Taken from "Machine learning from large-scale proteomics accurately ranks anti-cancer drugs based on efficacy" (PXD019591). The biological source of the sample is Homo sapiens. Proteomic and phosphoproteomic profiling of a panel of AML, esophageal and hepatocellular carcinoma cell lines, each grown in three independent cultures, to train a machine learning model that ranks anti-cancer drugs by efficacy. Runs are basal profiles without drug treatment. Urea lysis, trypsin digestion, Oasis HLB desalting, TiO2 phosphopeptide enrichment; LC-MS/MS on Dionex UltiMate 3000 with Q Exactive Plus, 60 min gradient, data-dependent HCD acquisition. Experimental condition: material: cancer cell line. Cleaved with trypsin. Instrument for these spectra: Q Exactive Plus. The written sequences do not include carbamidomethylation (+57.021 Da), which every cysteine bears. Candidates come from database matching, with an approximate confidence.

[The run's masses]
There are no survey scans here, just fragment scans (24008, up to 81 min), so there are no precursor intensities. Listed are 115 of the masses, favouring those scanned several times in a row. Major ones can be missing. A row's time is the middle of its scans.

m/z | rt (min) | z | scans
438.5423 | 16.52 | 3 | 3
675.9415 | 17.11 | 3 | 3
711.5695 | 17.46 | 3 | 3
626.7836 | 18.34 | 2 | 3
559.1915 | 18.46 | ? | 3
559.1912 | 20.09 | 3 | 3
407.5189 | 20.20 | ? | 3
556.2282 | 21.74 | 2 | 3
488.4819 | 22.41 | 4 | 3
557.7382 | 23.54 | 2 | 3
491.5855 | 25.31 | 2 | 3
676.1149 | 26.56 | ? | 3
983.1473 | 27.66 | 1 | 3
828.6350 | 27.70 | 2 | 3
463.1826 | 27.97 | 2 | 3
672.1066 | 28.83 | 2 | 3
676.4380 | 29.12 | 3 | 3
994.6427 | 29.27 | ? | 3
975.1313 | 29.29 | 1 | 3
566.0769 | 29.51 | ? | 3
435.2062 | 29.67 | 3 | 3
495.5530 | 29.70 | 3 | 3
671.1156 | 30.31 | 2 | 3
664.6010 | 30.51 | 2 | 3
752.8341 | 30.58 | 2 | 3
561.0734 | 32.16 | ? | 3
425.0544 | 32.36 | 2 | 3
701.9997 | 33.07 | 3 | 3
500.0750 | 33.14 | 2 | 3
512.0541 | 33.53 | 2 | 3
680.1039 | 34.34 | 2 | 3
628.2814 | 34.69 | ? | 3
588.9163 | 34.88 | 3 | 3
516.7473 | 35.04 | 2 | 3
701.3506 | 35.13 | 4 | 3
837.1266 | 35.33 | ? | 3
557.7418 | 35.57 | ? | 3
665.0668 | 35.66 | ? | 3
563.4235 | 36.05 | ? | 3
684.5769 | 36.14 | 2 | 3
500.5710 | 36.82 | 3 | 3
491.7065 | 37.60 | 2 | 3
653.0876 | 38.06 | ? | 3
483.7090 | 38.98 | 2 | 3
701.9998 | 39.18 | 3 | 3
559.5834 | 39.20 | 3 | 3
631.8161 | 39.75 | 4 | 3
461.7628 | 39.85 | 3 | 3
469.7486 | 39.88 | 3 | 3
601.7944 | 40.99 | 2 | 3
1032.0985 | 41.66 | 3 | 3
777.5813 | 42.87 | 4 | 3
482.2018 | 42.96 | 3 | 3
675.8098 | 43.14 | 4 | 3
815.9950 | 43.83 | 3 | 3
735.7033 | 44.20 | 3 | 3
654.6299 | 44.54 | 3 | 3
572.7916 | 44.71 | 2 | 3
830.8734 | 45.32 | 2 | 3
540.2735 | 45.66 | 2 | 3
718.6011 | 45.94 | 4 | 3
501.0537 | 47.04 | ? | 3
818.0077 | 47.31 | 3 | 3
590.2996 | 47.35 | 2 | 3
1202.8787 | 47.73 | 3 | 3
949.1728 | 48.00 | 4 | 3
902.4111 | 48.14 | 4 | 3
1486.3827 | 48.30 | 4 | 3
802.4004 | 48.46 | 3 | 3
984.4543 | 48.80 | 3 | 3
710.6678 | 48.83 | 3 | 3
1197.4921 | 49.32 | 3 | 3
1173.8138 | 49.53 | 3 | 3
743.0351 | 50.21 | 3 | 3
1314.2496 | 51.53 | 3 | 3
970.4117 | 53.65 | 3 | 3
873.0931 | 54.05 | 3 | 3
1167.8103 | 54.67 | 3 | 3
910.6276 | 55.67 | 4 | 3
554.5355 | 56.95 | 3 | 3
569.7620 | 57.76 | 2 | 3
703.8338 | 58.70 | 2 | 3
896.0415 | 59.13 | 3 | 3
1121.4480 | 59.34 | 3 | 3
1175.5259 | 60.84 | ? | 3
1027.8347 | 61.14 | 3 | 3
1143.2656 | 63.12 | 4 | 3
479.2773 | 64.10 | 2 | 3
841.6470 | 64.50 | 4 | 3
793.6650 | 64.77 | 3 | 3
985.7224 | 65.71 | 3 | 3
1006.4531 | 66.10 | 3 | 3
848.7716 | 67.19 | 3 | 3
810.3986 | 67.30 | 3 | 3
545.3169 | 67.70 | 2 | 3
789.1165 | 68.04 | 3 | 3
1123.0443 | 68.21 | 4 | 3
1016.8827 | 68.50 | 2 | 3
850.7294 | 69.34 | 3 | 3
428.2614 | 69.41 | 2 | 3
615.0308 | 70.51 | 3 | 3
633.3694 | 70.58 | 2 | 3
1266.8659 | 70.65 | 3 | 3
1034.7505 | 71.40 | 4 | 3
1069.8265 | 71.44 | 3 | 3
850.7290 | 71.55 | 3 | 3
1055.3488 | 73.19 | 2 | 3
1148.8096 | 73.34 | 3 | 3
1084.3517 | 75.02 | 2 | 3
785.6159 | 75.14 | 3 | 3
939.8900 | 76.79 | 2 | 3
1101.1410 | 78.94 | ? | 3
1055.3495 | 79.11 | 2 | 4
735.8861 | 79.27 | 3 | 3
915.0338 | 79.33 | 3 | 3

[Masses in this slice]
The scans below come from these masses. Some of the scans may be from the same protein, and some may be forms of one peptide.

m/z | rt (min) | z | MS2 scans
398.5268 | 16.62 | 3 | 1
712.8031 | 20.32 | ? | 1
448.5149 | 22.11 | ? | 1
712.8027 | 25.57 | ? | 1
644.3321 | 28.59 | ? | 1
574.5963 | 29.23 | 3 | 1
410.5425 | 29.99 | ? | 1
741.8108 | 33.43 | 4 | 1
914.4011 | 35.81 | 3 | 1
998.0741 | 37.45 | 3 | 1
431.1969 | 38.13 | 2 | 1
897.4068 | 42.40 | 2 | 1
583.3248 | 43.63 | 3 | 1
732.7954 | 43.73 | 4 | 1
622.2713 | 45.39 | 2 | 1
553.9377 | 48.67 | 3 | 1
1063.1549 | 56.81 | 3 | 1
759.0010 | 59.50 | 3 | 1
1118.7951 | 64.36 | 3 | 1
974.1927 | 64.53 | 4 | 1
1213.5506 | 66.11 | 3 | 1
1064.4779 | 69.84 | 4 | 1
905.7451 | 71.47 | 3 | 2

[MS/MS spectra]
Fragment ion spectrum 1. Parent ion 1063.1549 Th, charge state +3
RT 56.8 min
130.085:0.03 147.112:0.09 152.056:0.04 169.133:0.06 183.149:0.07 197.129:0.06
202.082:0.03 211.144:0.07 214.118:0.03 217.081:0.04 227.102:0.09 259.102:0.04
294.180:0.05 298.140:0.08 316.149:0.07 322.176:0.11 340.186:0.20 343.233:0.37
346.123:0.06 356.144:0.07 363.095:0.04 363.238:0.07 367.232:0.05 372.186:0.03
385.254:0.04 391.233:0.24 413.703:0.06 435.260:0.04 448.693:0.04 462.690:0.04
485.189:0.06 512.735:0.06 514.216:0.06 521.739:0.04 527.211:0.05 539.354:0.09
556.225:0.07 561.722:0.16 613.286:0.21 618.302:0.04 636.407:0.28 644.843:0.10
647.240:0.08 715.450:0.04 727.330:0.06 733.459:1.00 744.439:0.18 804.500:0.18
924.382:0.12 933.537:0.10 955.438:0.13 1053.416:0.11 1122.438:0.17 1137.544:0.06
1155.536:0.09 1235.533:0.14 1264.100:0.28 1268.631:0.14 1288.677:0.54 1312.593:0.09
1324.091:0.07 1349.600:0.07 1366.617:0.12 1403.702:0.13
Marked peaks:
130.085  y1-NH3
147.112  y1
169.133  int PV-CO
197.129  int PV
202.082  int NS
214.118  int VN
217.081  int ES
227.102  int PE
259.102  int GNS
294.180  int PPV
298.140  int EAP
316.149  int VES
343.233  y3
356.144  int PEE
363.095  int SCD
367.232  y7(2+)
372.186  int LGNS
391.233  int PPPV
413.703  b7-H3PO4(2+)
462.690  b7(2+)
485.189  int PEEE
514.216  b4-H3PO4
521.739  b9-H3PO4(2+)
527.211  b8(2+)
539.354  y5
556.225  int PEEEA
561.722  b9-H2O(2+)
613.286  b5-H3PO4
636.407  y6
644.843  y12(2+)
727.330  b6-H3PO4
733.459  y7
804.500  y8
924.382  b7
933.537  y9
955.438  b8-H3PO4
1053.416  b8
1122.438  b9-H2O
1268.631  b11-H3PO4
1288.677  y12
1349.600  b11-NH3
1366.617  b11
1403.702  y13
Assignment: CRQS[Phospho]VNVESILGNSCDPEEEAPPPVPVK 99%

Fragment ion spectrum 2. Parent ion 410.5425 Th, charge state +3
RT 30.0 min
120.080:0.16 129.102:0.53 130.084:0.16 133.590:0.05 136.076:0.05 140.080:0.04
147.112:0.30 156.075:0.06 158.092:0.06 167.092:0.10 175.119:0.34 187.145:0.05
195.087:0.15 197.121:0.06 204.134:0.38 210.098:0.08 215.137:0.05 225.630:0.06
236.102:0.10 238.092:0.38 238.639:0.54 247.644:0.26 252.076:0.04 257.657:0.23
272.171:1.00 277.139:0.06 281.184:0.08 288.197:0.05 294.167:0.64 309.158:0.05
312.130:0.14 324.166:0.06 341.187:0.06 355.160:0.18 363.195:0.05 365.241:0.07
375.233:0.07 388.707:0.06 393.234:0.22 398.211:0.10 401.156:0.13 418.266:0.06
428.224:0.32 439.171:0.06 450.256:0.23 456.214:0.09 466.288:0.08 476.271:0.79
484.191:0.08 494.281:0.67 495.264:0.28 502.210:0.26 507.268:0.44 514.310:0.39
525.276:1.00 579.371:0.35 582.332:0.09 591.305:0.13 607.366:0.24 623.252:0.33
Marked peaks:
158.092  y1-NH3
175.119  y1
187.145  int TL-CO
197.121  b3(2+)
215.137  int TL
238.639  b4-H2O(2+)
247.644  b4(2+)
272.171  y2
277.139  b2-NH3
294.167  b2
312.130  y5(2+)
365.241  a3
393.234  b3
428.224  y4-H3PO4
439.171  y3
466.288  a4
476.271  b4-H2O
494.281  b4
525.276  y5-H3PO4
579.371  a5
607.366  b5
623.252  y5
Assignment: RHVTLPSS[Phospho]PR 95%

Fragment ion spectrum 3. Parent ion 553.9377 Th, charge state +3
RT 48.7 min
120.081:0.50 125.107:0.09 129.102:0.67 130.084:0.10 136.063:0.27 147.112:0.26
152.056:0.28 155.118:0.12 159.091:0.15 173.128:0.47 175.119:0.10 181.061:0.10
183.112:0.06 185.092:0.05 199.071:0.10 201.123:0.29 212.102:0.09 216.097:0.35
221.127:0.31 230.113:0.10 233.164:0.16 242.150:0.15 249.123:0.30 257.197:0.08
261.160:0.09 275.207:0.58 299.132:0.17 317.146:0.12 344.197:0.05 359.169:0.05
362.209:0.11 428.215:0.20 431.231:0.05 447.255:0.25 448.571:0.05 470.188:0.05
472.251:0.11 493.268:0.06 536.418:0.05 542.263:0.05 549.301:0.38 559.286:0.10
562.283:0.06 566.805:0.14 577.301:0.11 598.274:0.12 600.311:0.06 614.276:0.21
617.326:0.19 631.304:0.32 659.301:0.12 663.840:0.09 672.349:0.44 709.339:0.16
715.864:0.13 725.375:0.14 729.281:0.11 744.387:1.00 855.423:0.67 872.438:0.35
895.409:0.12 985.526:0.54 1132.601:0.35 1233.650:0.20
Marked peaks:
120.081  imm(F)
129.102  y1-H2O
130.084  y1-NH3
147.112  y1
173.128  a2
183.112  b2-H2O
201.123  b2
212.102  int QT-H2O
216.097  int SQ
221.127  int TF-CO
230.113  int QT
233.164  int FL-CO
242.150  int LQ
249.123  int TF
257.197  y2-H2O
261.160  int FL
275.207  y2
317.146  int SQT
344.197  int TFL-H2O
362.209  int TFL
447.255  y4
493.268  y9-H3PO4(2+)
549.301  a5
559.286  b5-H2O
562.283  y5
566.805  y10-H3PO4(2+)
577.301  b5
617.326  y11-H3PO4(2+)
631.304  y6-H3PO4
729.281  y6
744.387  y7-H3PO4
872.438  y8-H3PO4
985.526  y9-H3PO4
1132.601  y10-H3PO4
1233.650  y11-H3PO4
Assignment: LSQTFLQLS[Phospho]DGDKK 99%

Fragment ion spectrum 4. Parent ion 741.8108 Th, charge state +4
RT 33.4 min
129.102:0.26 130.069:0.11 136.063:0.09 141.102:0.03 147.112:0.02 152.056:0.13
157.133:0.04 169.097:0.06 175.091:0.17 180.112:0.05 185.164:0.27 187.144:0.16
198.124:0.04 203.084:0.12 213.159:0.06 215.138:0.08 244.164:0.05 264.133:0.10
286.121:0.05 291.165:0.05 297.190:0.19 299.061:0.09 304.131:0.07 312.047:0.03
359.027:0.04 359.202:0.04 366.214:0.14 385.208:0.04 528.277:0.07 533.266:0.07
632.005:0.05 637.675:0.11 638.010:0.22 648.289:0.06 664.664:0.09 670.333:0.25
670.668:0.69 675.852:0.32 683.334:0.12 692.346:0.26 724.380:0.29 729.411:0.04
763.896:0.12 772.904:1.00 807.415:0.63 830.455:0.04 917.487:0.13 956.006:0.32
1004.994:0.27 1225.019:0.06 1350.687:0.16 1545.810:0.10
Marked peaks:
129.102  y1-H2O
147.112  y1
175.091  a2
203.084  b2
304.131  a3
675.852  y13(2+)
724.380  y14(2+)
763.896  y15-H2O(2+)
772.904  y15(2+)
1225.019  y23-NH3(2+)
1350.687  y13
Assignment: MAES[Phospho]PCS[Phospho]PSGQQPPSPPSPDELPANVK 45% or MATLTSGGEKPNKDLES[Phospho]CSDDDNQGSK 15% or MAES[Phospho]PCSPS[Phospho]GQQPPSPPSPDELPANVK 10% or MAESPCS[Phospho]PS[Phospho]GQQPPSPPSPDELPANVK 5%

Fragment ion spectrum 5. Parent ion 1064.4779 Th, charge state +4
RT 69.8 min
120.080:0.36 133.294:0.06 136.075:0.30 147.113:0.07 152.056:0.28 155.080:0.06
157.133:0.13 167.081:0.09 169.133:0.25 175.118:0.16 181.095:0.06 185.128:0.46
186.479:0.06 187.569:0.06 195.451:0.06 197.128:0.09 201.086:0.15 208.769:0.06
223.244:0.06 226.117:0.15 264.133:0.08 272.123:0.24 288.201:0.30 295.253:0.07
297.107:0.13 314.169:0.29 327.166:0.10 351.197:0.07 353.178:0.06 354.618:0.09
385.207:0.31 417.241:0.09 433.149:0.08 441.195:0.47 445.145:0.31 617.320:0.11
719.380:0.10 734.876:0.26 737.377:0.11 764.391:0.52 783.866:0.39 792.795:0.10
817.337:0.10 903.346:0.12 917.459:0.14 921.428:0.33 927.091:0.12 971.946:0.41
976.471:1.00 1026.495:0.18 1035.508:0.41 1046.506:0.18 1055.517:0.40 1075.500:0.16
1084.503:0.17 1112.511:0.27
Marked peaks:
120.080  imm(F)
155.080  int GP
157.133  a2
169.133  int PV-CO
175.118  y1
185.128  b2
197.128  int PV
201.086  int AE
226.117  int PQ
272.123  int AEA
288.201  y2
314.169  b3
327.166  int PQT
385.207  b4
417.241  y3
433.149  int APS[Phospho]P
441.195  int PVED
617.320  y5
734.876  y13-H3PO4(2+)
764.391  y6
783.866  y13(2+)
817.337  b8
917.459  b10-H3PO4
921.428  y16(2+)
971.946  y17(2+)
976.471  y8
1035.508  y19-H3PO4(2+)
1075.500  y19-H2O(2+)
1084.503  y19(2+)
1112.511  b11
Assignment: LAEAPS[Phospho]PAPTPS[Phospho]PTPVEDLGPQTSTSPGRLS[Phospho]PDFAEELR 20% or LAEAPSPAPT[Phospho]PS[Phospho]PTPVEDLGPQTSTSPGRLS[Phospho]PDFAEELR 20% or LAEAPSPAPTPS[Phospho]PT[Phospho]PVEDLGPQTSTSPGRLS[Phospho]PDFAEELR 20% or LAEAPS[Phospho]PAPTPSPT[Phospho]PVEDLGPQTSTSPGRLS[Phospho]PDFAEELR 10%
Positional isomers that this scan does not fully resolve.

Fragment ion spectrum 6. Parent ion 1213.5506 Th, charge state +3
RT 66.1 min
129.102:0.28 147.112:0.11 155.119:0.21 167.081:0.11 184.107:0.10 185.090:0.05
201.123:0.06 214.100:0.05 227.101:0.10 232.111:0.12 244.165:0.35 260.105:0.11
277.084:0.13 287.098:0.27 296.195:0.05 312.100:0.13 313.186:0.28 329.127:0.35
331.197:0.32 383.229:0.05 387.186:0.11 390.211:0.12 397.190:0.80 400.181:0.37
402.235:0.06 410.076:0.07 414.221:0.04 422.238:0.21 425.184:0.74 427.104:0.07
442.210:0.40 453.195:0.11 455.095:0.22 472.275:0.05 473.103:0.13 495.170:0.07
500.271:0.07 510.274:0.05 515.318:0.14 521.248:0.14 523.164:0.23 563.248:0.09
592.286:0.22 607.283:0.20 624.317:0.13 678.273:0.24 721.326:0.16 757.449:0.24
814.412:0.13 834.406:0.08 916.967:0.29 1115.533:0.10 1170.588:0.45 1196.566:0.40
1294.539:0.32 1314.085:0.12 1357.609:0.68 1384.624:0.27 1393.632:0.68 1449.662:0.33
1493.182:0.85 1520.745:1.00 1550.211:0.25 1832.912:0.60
Marked peaks:
129.102  y1-H2O
147.112  y1
232.111  a2
244.165  y2
260.105  b2
313.186  y3-H2O
329.127  b3-H3PO4
331.197  y3
402.235  y4
410.076  b3-NH3
427.104  b3
442.210  b4-H3PO4
510.274  y9(2+)
515.318  y5
523.164  b4-NH3
757.449  y7
916.967  y17(2+)
1384.624  y26-H2O(2+)
1393.632  y26(2+)
1520.745  y14
1550.211  y29(2+)
1832.912  y17
Assignment: QMS[Phospho]IISLASMNSDCSTPSKPTSESFDLELASPK 90%

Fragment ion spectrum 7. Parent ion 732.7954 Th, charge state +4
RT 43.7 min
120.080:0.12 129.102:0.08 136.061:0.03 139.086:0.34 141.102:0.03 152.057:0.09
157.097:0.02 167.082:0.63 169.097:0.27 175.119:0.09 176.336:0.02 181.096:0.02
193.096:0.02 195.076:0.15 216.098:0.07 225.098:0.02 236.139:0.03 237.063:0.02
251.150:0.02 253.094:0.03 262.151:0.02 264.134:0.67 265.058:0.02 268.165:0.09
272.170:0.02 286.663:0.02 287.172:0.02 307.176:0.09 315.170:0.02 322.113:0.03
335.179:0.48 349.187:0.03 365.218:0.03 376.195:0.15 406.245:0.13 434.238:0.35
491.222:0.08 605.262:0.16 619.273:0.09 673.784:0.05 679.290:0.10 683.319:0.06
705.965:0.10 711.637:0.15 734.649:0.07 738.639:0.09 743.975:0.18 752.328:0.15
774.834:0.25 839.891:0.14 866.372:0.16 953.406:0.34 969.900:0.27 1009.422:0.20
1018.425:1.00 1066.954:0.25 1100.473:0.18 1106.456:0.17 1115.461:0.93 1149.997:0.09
Marked peaks:
120.080  imm(F)
141.102  int PA-CO
167.082  b2-H3PO4
169.097  int PA
175.119  y1
225.098  int HS
237.063  a2
253.094  int DH
262.151  y2
264.134  b3-H3PO4
265.058  b2
268.165  int PAV
365.218  int PPAV
376.195  y3
434.238  b5-H3PO4
491.222  y4
605.262  y5
619.273  y10(2+)
679.290  y18(3+)
711.637  y19(3+)
752.328  y6
774.834  y13(2+)
866.372  y7
953.406  y8
969.900  y17(2+)
1009.422  y18-H2O(2+)
1018.425  y18(2+)
1066.954  y19(2+)
1100.473  y9
1149.997  y21-H3PO4(2+)
Assignment: S[Phospho]PPAVPS[Phospho]PPSSTDHSSHFSNFNDNSR 98%

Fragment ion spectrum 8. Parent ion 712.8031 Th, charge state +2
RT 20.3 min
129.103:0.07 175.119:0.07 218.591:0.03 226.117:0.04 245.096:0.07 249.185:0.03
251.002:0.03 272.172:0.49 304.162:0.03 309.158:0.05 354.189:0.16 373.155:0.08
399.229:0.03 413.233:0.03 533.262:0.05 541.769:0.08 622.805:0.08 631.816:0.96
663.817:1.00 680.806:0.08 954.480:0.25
Marked peaks:
175.119  y1
226.117  int PQ
245.096  b2
272.172  y2
309.158  b3-CH4SO
373.155  b3
541.769  y10-H3PO4(2+)
663.817  p-H3PO4(2+)
680.806  p-CH4SO(2+)
954.480  y9-H3PO4
Assignment: M[Oxidation]PQPSSGRES[Phospho]PR 80% or M[Oxidation]PQPS[Phospho]SGRESPR 5%
Positional isomers that this scan does not fully resolve.

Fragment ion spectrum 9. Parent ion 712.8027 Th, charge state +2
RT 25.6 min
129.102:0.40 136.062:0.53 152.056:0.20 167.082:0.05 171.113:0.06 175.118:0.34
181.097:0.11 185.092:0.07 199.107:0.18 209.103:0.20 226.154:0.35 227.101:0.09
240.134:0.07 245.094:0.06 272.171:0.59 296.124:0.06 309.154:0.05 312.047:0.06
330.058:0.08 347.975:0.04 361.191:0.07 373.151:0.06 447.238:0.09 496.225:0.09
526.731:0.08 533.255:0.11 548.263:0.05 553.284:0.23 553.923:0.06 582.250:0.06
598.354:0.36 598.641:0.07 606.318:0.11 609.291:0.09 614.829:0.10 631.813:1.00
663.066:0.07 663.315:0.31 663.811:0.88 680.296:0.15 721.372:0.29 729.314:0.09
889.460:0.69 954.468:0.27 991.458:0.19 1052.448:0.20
Marked peaks:
175.118  y1
181.097  b2-CH4SO
245.094  b2
272.171  y2
309.154  b3-CH4SO
373.151  b3
526.731  y9(2+)
663.811  p-H3PO4(2+)
954.468  y9-H3PO4
1052.448  y9
Assignment: M[Oxidation]PQPSSGRES[Phospho]PR 80% or M[Oxidation]PQPSS[Phospho]GRESPR 5%
Positional isomers that this scan does not fully resolve.

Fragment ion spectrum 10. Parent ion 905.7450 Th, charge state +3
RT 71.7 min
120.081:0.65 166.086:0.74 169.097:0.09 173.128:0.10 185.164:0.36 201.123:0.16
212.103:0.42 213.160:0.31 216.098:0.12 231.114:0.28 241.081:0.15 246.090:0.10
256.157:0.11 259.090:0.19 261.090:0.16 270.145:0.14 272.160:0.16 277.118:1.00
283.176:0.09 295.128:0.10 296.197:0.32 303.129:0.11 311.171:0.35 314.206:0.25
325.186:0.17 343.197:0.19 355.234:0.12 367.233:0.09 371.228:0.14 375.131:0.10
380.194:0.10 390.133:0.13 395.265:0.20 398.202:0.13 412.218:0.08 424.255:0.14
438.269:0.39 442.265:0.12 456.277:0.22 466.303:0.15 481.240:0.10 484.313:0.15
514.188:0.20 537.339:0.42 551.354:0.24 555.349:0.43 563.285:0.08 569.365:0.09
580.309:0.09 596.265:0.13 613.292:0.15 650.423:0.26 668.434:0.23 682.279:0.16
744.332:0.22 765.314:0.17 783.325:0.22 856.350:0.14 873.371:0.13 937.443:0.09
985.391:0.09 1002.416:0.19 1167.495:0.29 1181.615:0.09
Marked peaks:
120.081  imm(F)
166.086  y1
169.097  int PA
173.128  int VT-CO
185.164  a2
201.123  int VT
212.103  int NP
213.160  b2
216.098  int SQ
241.081  int EE-H2O
246.090  int NM
259.090  int EE
261.090  int ME
272.160  int TVA
277.118  y2-H2O
295.128  y2
296.197  b3-H2O
303.129  int STN
311.171  int PNV
314.206  b3
343.197  int TVAA
355.234  int VAAI
371.228  int VTVA
375.131  int NME
390.133  int MEE
395.265  b4-H2O
398.202  int PNVS
466.303  b5-H2O
484.313  b5
537.339  b6-H2O
555.349  b6
613.292  int PNVSTN
650.423  b7-H2O
668.434  b7
1167.495  y10
1181.615  b12-H2O
Assignment: IVTVAAISQDSNPAT[Phospho]PNVSTNMEEF 50% or IVTVAAISQDS[Phospho]NPATPNVSTNMEEF 30%
Positional isomers that this scan does not fully resolve.

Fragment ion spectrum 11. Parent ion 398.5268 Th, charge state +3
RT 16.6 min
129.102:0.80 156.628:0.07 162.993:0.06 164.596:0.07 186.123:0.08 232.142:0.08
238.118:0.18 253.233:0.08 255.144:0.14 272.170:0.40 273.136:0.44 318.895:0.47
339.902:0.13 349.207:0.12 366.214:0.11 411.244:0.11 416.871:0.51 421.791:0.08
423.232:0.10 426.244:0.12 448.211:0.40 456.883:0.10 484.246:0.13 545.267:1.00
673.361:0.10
Marked peaks:
186.123  b2
232.142  y2
255.144  b3-H3PO4
273.136  y5(2+)
423.232  b5-H3PO4
448.211  y4
484.246  y10-H3PO4(2+)
545.267  y5
673.361  y6
Assignment: KGS[Phospho]PAKPSEGR 99%

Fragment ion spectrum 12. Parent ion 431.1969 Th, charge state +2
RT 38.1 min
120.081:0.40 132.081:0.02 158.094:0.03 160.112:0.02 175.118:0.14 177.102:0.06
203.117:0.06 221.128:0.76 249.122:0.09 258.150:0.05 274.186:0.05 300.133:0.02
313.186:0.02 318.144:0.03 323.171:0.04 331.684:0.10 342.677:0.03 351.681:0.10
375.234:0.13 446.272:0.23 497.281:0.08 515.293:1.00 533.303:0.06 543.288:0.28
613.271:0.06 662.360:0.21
Marked peaks:
120.081  imm(F)
158.094  y1-NH3
175.118  y1
221.128  a2
249.122  b2
258.150  y5-H3PO4(2+)
274.186  y2
318.144  b3-H3PO4
331.684  y6-H3PO4(2+)
375.234  y3
446.272  y4
515.293  y5-H3PO4
613.271  y5
662.360  y6-H3PO4
Assignment: TFS[Phospho]ATVR 99%

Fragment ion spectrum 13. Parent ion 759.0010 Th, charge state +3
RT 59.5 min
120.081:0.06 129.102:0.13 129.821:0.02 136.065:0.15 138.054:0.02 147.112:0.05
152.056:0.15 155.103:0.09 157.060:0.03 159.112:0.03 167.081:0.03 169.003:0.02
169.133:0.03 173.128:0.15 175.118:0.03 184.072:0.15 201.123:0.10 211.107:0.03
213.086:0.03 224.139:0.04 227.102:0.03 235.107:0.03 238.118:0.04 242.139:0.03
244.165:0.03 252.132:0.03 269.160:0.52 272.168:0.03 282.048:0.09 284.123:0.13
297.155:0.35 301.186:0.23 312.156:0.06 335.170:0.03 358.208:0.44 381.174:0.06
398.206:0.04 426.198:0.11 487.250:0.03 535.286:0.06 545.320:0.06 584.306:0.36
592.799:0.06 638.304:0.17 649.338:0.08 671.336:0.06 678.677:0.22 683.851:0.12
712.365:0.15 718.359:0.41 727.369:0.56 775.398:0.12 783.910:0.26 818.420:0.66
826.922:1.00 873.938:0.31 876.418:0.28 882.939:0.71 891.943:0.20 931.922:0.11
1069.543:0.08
Marked peaks:
129.102  y1-H2O
147.112  y1
184.072  b2-H3PO4
282.048  b2
284.123  int PEG
297.155  b3-H3PO4
301.186  y3
358.208  y4
381.174  int PEGP
426.198  b4-H3PO4
487.250  y5
535.286  y10(2+)
584.306  y6
592.799  y11(2+)
649.338  y12(2+)
671.336  y7
683.851  y13-H3PO4(2+)
727.369  y14-H3PO4(2+)
783.910  y15-H3PO4(2+)
876.418  y16(2+)
891.943  y17-H3PO4(2+)
931.922  y17-H2O(2+)
Assignment: NS[Phospho]LESISS[Phospho]IDRELSPEGPGK 80% or NS[Phospho]LESIS[Phospho]SIDRELSPEGPGK 15%
Positional isomers that this scan does not fully resolve.

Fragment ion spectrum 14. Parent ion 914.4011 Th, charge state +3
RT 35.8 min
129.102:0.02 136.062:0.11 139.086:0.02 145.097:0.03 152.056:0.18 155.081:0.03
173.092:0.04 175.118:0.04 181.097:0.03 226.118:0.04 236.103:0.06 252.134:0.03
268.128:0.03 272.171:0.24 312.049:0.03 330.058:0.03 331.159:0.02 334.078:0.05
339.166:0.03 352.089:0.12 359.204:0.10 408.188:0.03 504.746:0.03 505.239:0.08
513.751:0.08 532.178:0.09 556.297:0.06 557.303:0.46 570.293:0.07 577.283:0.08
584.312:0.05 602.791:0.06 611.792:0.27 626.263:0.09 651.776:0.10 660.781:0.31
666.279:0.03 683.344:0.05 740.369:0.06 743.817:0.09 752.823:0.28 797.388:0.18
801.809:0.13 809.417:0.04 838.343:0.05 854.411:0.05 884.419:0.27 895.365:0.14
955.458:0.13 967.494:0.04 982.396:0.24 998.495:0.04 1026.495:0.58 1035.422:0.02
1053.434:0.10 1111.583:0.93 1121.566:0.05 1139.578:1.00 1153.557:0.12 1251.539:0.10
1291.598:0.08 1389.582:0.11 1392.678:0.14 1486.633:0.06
Marked peaks:
145.097  a2
155.081  b2-H2O
173.092  b2
175.118  y1
226.118  b3-H2O
272.171  y2
331.159  b4
334.078  int PSS[Phospho]-H2O
352.089  int PSS[Phospho]
359.204  y3
504.746  b11-H2O(2+)
505.239  b11-NH3(2+)
513.751  b11(2+)
557.303  y5
570.293  b12(2+)
577.283  y13-H3PO4(2+)
584.312  b6
660.781  y14-H3PO4(2+)
683.344  y7-H3PO4
740.369  y8-H3PO4
752.823  y16-H3PO4(2+)
797.388  y9-H3PO4
801.809  y16(2+)
838.343  y8
884.419  y10-H3PO4
895.365  y9
955.458  y11-H3PO4
982.396  y10
998.495  a11
1026.495  b11
1035.422  y11-H2O
1053.434  y11
1111.583  a12
1121.566  b12-H2O
1139.578  b12
1153.557  y13-H3PO4
1251.539  y13
1392.678  b15-H3PO4
Assignment: ATASPRPSSGNIPSS[Phospho]PTASGGGS[Phospho]PTSPR 95%

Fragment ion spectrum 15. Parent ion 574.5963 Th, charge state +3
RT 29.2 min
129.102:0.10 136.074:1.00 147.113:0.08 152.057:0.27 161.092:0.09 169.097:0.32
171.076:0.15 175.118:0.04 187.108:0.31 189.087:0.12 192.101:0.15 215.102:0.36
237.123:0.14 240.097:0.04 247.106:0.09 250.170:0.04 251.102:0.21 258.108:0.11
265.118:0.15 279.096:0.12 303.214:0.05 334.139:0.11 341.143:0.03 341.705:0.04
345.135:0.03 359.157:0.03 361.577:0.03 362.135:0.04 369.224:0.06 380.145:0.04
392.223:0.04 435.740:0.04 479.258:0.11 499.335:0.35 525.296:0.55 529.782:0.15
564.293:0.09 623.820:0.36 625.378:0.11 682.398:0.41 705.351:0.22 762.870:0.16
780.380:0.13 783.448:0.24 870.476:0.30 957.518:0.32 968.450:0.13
Marked peaks:
129.102  y1-H2O
136.074  imm(Y)
147.113  y1
161.092  int TS-CO
171.076  int TS-H2O
187.108  a2
189.087  int TS
215.102  b2
237.123  int YT-CO
247.106  int YT-H2O
250.170  y4(2+)
251.102  int DY-CO
265.118  int YT
279.096  int DY
303.214  y2
341.705  y7-H3PO4(2+)
362.135  int DYT-H2O
380.145  int DYT
392.223  y8-H3PO4(2+)
435.740  y9-H3PO4(2+)
479.258  y10-H3PO4(2+)
499.335  y4
529.782  y11-H3PO4(2+)
623.820  y13-H3PO4(2+)
625.378  y6-H3PO4
682.398  y7-H3PO4
762.870  y15-H3PO4(2+)
780.380  y7
783.448  y8-H3PO4
870.476  y9-H3PO4
957.518  y10-H3PO4
968.450  y9
Assignment: VDYTSTSSTGGS[Phospho]PVRK 99%

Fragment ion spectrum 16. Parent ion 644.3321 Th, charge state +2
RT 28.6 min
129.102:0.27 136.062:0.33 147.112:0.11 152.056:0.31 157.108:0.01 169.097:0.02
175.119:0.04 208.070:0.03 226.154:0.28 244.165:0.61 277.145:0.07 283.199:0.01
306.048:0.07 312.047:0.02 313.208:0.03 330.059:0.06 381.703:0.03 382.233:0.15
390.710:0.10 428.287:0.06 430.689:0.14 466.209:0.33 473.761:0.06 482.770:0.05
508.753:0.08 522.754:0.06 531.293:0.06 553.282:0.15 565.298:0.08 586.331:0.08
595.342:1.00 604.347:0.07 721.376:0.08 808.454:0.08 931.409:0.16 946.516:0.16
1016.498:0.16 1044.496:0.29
Marked peaks:
129.102  y1-H2O
147.112  y1
169.097  int PA
226.154  y2-H2O
244.165  y2
313.208  b2
381.703  b7-H3PO4(2+)
382.233  b3-H3PO4
428.287  y4
430.689  b7(2+)
466.209  b8(2+)
473.761  b9-H3PO4(2+)
522.754  b9(2+)
565.298  int PPADAI
595.342  p-H3PO4(2+)
808.454  y8
931.409  b8
946.516  b9-H3PO4
1016.498  a9
1044.496  b9
Assignment: RRS[Phospho]PPADAIPK 99%

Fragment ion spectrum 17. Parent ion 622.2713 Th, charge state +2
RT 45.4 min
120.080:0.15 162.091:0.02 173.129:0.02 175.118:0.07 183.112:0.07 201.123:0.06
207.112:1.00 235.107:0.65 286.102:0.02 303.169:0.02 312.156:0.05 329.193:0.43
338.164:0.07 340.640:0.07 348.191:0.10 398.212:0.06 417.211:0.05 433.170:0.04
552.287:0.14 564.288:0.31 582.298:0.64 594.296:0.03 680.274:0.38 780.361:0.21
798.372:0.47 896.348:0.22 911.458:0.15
Marked peaks:
120.080  imm(F)
173.129  int LS-CO
175.118  y1
183.112  int LS-H2O
201.123  int LS
207.112  a2
235.107  b2
329.193  y3
340.640  y6(2+)
348.191  b3
398.212  y4-H3PO4
417.211  b4-H2O
582.298  y6-H3PO4
680.274  y6
798.372  y8-H3PO4
896.348  y8
911.458  y9-H3PO4
Assignment: SFLSEPSS[Phospho]PGR 95%

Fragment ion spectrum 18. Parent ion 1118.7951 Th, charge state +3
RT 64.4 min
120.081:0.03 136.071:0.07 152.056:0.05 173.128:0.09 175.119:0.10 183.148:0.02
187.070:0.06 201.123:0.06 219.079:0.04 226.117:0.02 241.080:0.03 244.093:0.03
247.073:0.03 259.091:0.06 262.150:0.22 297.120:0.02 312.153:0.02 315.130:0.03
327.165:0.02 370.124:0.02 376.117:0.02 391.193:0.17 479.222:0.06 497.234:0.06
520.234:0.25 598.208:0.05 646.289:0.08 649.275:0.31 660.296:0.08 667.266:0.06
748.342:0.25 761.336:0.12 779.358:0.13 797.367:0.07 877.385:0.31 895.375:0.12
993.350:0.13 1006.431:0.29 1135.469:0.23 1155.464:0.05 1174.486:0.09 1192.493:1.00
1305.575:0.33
Marked peaks:
173.128  a2
175.119  y1
187.070  int GE
201.123  b2
219.079  int DM-CO
241.080  int EE-H2O
244.093  int NE
247.073  int DM
259.091  int EE
262.150  y2
327.165  b4-H2O
376.117  int DME
391.193  y3
520.234  y4
649.275  y5
748.342  y6
779.358  b8-H2O
797.367  b8
877.385  y7
1006.431  y8
1135.469  y9
1174.486  y10-H2O
1192.493  y10
1305.575  y11
Assignment: SISGSTYTPS[Phospho]EAGNELDMELGEEEVEEESR 60% or SISGSTYT[Phospho]PSEAGNELDMELGEEEVEEESR 10% or SISGS[Phospho]TYTPSEAGNELDMELGEEEVEEESR 5% or SIS[Phospho]GSTYTPSEAGNELDMELGEEEVEEESR 5%
Positional isomers that this scan does not fully resolve.

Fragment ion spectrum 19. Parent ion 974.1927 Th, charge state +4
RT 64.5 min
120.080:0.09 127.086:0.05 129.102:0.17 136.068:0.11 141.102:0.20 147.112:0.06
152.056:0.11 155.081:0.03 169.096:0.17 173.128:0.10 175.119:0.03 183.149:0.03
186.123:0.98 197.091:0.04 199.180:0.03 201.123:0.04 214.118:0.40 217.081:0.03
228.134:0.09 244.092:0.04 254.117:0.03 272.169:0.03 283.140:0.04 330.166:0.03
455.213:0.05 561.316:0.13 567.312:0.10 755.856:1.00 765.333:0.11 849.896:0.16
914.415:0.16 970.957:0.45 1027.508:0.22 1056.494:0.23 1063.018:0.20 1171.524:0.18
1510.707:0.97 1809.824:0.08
Marked peaks:
129.102  y1-H2O
147.112  y1
173.128  int LS-CO
186.123  a2
197.091  b2-NH3
201.123  int LS
214.118  b2
217.081  int SE
228.134  int VQ
244.092  int EN
283.140  b3-H3PO4
330.166  int IES
455.213  int PELD
567.312  y5
755.856  y13(2+)
849.896  y15(2+)
914.415  y16(2+)
970.957  y17(2+)
1027.508  y18(2+)
1056.494  y9
1063.018  y19(2+)
1171.524  y10
1510.707  y13
1809.824  y16-H2O
Assignment: NVS[Phospho]TGSAENEEKSEVQAIIESTPELDMDKDLSGYK 40% or NVSTGS[Phospho]AENEEKSEVQAIIESTPELDMDKDLSGYK 20% or NVSTGSAENEEKS[Phospho]EVQAIIESTPELDMDKDLSGYK 20% or NVST[Phospho]GSAENEEKSEVQAIIESTPELDMDKDLSGYK 5%
Positional isomers that this scan does not fully resolve.

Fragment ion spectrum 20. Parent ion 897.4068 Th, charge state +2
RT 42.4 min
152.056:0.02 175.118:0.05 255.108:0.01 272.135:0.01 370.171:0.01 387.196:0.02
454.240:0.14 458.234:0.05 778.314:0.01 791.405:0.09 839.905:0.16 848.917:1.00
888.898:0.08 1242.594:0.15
Marked peaks:
175.118  y1
255.108  b2-NH3
272.135  b2
370.171  y3-NH3
387.196  y3
454.240  b4-H3PO4
458.234  y4
778.314  b6
839.905  y14(2+)
888.898  p-NH3(2+)
1242.594  y11
Assignment: DRLS[Phospho]PESQLTEAPDR 99%

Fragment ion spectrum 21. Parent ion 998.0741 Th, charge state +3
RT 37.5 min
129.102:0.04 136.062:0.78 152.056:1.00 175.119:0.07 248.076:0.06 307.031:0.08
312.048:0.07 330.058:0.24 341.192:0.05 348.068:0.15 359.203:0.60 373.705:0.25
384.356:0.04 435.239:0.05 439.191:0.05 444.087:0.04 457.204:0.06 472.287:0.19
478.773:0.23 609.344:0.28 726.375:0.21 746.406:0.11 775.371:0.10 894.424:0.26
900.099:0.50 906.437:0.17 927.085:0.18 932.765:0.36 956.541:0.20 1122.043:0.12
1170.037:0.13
Marked peaks:
175.119  y1
341.192  y3-H2O
359.203  y3
373.705  y6(2+)
457.204  b6-H3PO4
472.287  y4
478.773  y8(2+)
609.344  y5
726.375  y13-H3PO4(2+)
746.406  y6
775.371  y13(2+)
956.541  y8
Assignment: SGSGS[Phospho]VGNGSSRYS[Phospho]PSQNS[Phospho]PIHHIPSR 10% or SGS[Phospho]GSVGNGSSRYS[Phospho]PSQNS[Phospho]PIHHIPSR 10% or SGSGSVGNGS[Phospho]SRYS[Phospho]PSQNS[Phospho]PIHHIPSR 10% or SGSGSVGNGSS[Phospho]RYS[Phospho]PSQNS[Phospho]PIHHIPSR 10%
Positional isomers that this scan does not fully resolve.

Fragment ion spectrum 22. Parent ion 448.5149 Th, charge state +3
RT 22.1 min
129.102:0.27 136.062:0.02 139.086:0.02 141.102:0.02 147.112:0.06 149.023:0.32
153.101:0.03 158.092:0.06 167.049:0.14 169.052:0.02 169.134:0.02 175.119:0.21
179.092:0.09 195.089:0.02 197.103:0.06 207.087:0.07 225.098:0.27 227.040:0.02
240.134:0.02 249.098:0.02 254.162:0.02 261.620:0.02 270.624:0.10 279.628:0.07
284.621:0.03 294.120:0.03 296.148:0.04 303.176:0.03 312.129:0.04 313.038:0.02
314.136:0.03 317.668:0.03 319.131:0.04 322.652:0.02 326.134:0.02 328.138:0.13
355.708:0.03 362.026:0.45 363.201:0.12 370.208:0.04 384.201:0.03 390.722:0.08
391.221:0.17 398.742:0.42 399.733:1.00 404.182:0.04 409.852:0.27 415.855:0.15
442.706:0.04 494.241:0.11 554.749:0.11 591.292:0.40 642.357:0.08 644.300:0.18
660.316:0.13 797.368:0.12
Marked peaks:
158.092  y1-NH3
175.119  y1
197.103  a2
207.087  b2-H2O
225.098  b2
284.621  b5-H2O(2+)
294.120  int SHS-H2O
296.148  y5(2+)
312.129  int SHS
328.138  b6-H3PO4(2+)
363.201  y3
415.855  p-H3PO4(3+)
442.706  y8-H3PO4(2+)
494.241  y4
554.749  y10-H3PO4(2+)
591.292  y5
660.316  y6-H3PO4
797.368  y7-H3PO4
Assignment: HSHSHS[Phospho]PMSTR 90% or HSHS[Phospho]HSPMSTR 10%
Positional isomers that this scan does not fully resolve.

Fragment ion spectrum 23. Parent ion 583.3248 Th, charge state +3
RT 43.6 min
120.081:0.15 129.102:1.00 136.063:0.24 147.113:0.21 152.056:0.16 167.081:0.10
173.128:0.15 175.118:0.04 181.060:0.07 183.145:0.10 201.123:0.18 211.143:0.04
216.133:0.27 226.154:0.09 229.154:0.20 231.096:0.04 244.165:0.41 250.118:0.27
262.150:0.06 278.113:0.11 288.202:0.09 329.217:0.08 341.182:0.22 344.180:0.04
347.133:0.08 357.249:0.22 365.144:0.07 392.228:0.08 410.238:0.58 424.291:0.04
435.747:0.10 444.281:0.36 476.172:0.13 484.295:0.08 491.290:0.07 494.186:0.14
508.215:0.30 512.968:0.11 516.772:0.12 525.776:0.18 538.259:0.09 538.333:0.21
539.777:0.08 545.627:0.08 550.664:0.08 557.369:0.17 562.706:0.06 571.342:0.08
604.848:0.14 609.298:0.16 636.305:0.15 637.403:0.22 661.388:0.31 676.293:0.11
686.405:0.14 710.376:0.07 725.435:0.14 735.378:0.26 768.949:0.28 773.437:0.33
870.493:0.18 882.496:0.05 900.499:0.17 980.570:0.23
Marked peaks:
129.102  y1-H2O
147.113  y1
173.128  a2
201.123  b2
216.133  int SK
226.154  y2-H2O
231.096  int TE
244.165  y2
329.217  b3
344.180  int TEI
410.238  y4-H3PO4
424.291  b4-H2O
508.215  y4
538.333  y5-H3PO4
539.777  y9(2+)
545.627  y14(3+)
550.664  p-H3PO4(3+)
571.342  b5
604.848  y11-H3PO4(2+)
636.305  y5
637.403  y6-H3PO4
661.388  y12-H3PO4(2+)
710.376  y12(2+)
725.435  y13-H3PO4(2+)
735.378  y6
768.949  y14-H3PO4(2+)
882.496  b8-H2O
900.499  b8
980.570  y9-H3PO4
Assignment: ISKLEVTEIVKPS[Phospho]PK 99%

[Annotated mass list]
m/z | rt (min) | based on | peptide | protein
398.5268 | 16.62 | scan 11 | KGS[Phospho]PAKPSEGR | NDUFV3
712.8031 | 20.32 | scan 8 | M[Oxidation]PQPSSGRES[Phospho]PR (site uncertain) | NDUFV3 (or a close relative)
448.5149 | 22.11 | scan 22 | HSHSHS[Phospho]PMSTR (site uncertain) | TRA2B
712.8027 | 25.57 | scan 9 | M[Oxidation]PQPSSGRES[Phospho]PR (site uncertain) | NDUFV3 (or a close relative)
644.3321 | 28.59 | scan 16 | RRS[Phospho]PPADAIPK | RCC1
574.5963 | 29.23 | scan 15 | VDYTSTSSTGGS[Phospho]PVRK | RBBP6
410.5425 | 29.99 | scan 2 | RHVTLPSS[Phospho]PR | UBR4
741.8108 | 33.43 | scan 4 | MAES[Phospho]PCS[Phospho]PSGQQPPSPPSPDELPANVK (only a guess) | SCRIB, if the peptide is right
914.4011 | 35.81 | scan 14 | ATASPRPSSGNIPSS[Phospho]PTASGGGS[Phospho]PTSPR | BIN2
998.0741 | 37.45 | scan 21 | SGSGS[Phospho]VGNGSSRYS[Phospho]PSQNS[Phospho]PIHHIPSR (only a guess) | BCLAF1, if the peptide is right
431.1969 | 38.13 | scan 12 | TFS[Phospho]ATVR | CARHSP1
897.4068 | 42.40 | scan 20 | DRLS[Phospho]PESQLTEAPDR | GFI1
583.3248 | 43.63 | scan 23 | ISKLEVTEIVKPS[Phospho]PK | RBBP6
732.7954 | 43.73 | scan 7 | S[Phospho]PPAVPS[Phospho]PPSSTDHSSHFSNFNDNSR | HELZ
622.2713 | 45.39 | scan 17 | SFLSEPSS[Phospho]PGR | VIRMA
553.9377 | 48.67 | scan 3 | LSQTFLQLS[Phospho]DGDKK | DOCK2
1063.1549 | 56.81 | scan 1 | CRQS[Phospho]VNVESILGNSCDPEEEAPPPVPVK | PAG1
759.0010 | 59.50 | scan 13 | NS[Phospho]LESISS[Phospho]IDRELSPEGPGK (site uncertain) | SCRIB
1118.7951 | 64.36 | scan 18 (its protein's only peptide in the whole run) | SISGSTYTPS[Phospho]EAGNELDMELGEEEVEEESR (site uncertain) | MAF1 (rests on one peptide)
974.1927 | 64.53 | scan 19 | NVS[Phospho]TGSAENEEKSEVQAIIESTPELDMDKDLSGYK (site uncertain) | SPAG9
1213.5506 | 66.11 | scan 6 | QMS[Phospho]IISLASMNSDCSTPSKPTSESFDLELASPK | DOCK2
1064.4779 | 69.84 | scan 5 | LAEAPS[Phospho]PAPTPS[Phospho]PTPVEDLGPQTSTSPGRLS[Phospho]PDFAEELR (only a guess) | a variant or close relative of SCRIB, if the peptide is right
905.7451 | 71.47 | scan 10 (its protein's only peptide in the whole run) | IVTVAAISQDSNPAT[Phospho]PNVSTNMEEF (only a guess) | SP4, if the peptide is right (rests on one peptide)

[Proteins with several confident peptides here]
- Scans 3 and 6: 2 peptides of Dedicator of cytokinesis protein 2 (DOCK2, Q92608). These scans cover residues 1642-1674 and 1783-1796 of its 1830 residues.
- Scans 8, 9 and 11: 2 peptides of Isoform 2 of NADH dehydrogenase [ubiquinone] flavoprotein 3, mitochondrial (NDUFV3, P56181-2). These scans cover residues 230-240 and 461-472 of its 473 residues. 1 of the peptides could also come from a close relative.
- Scans 15 and 23: 2 peptides of E3 ubiquitin-protein ligase RBBP6 (RBBP6, Q7Z6E9). These scans cover residues 1167-1181 and 1266-1281 of its 1792 residues.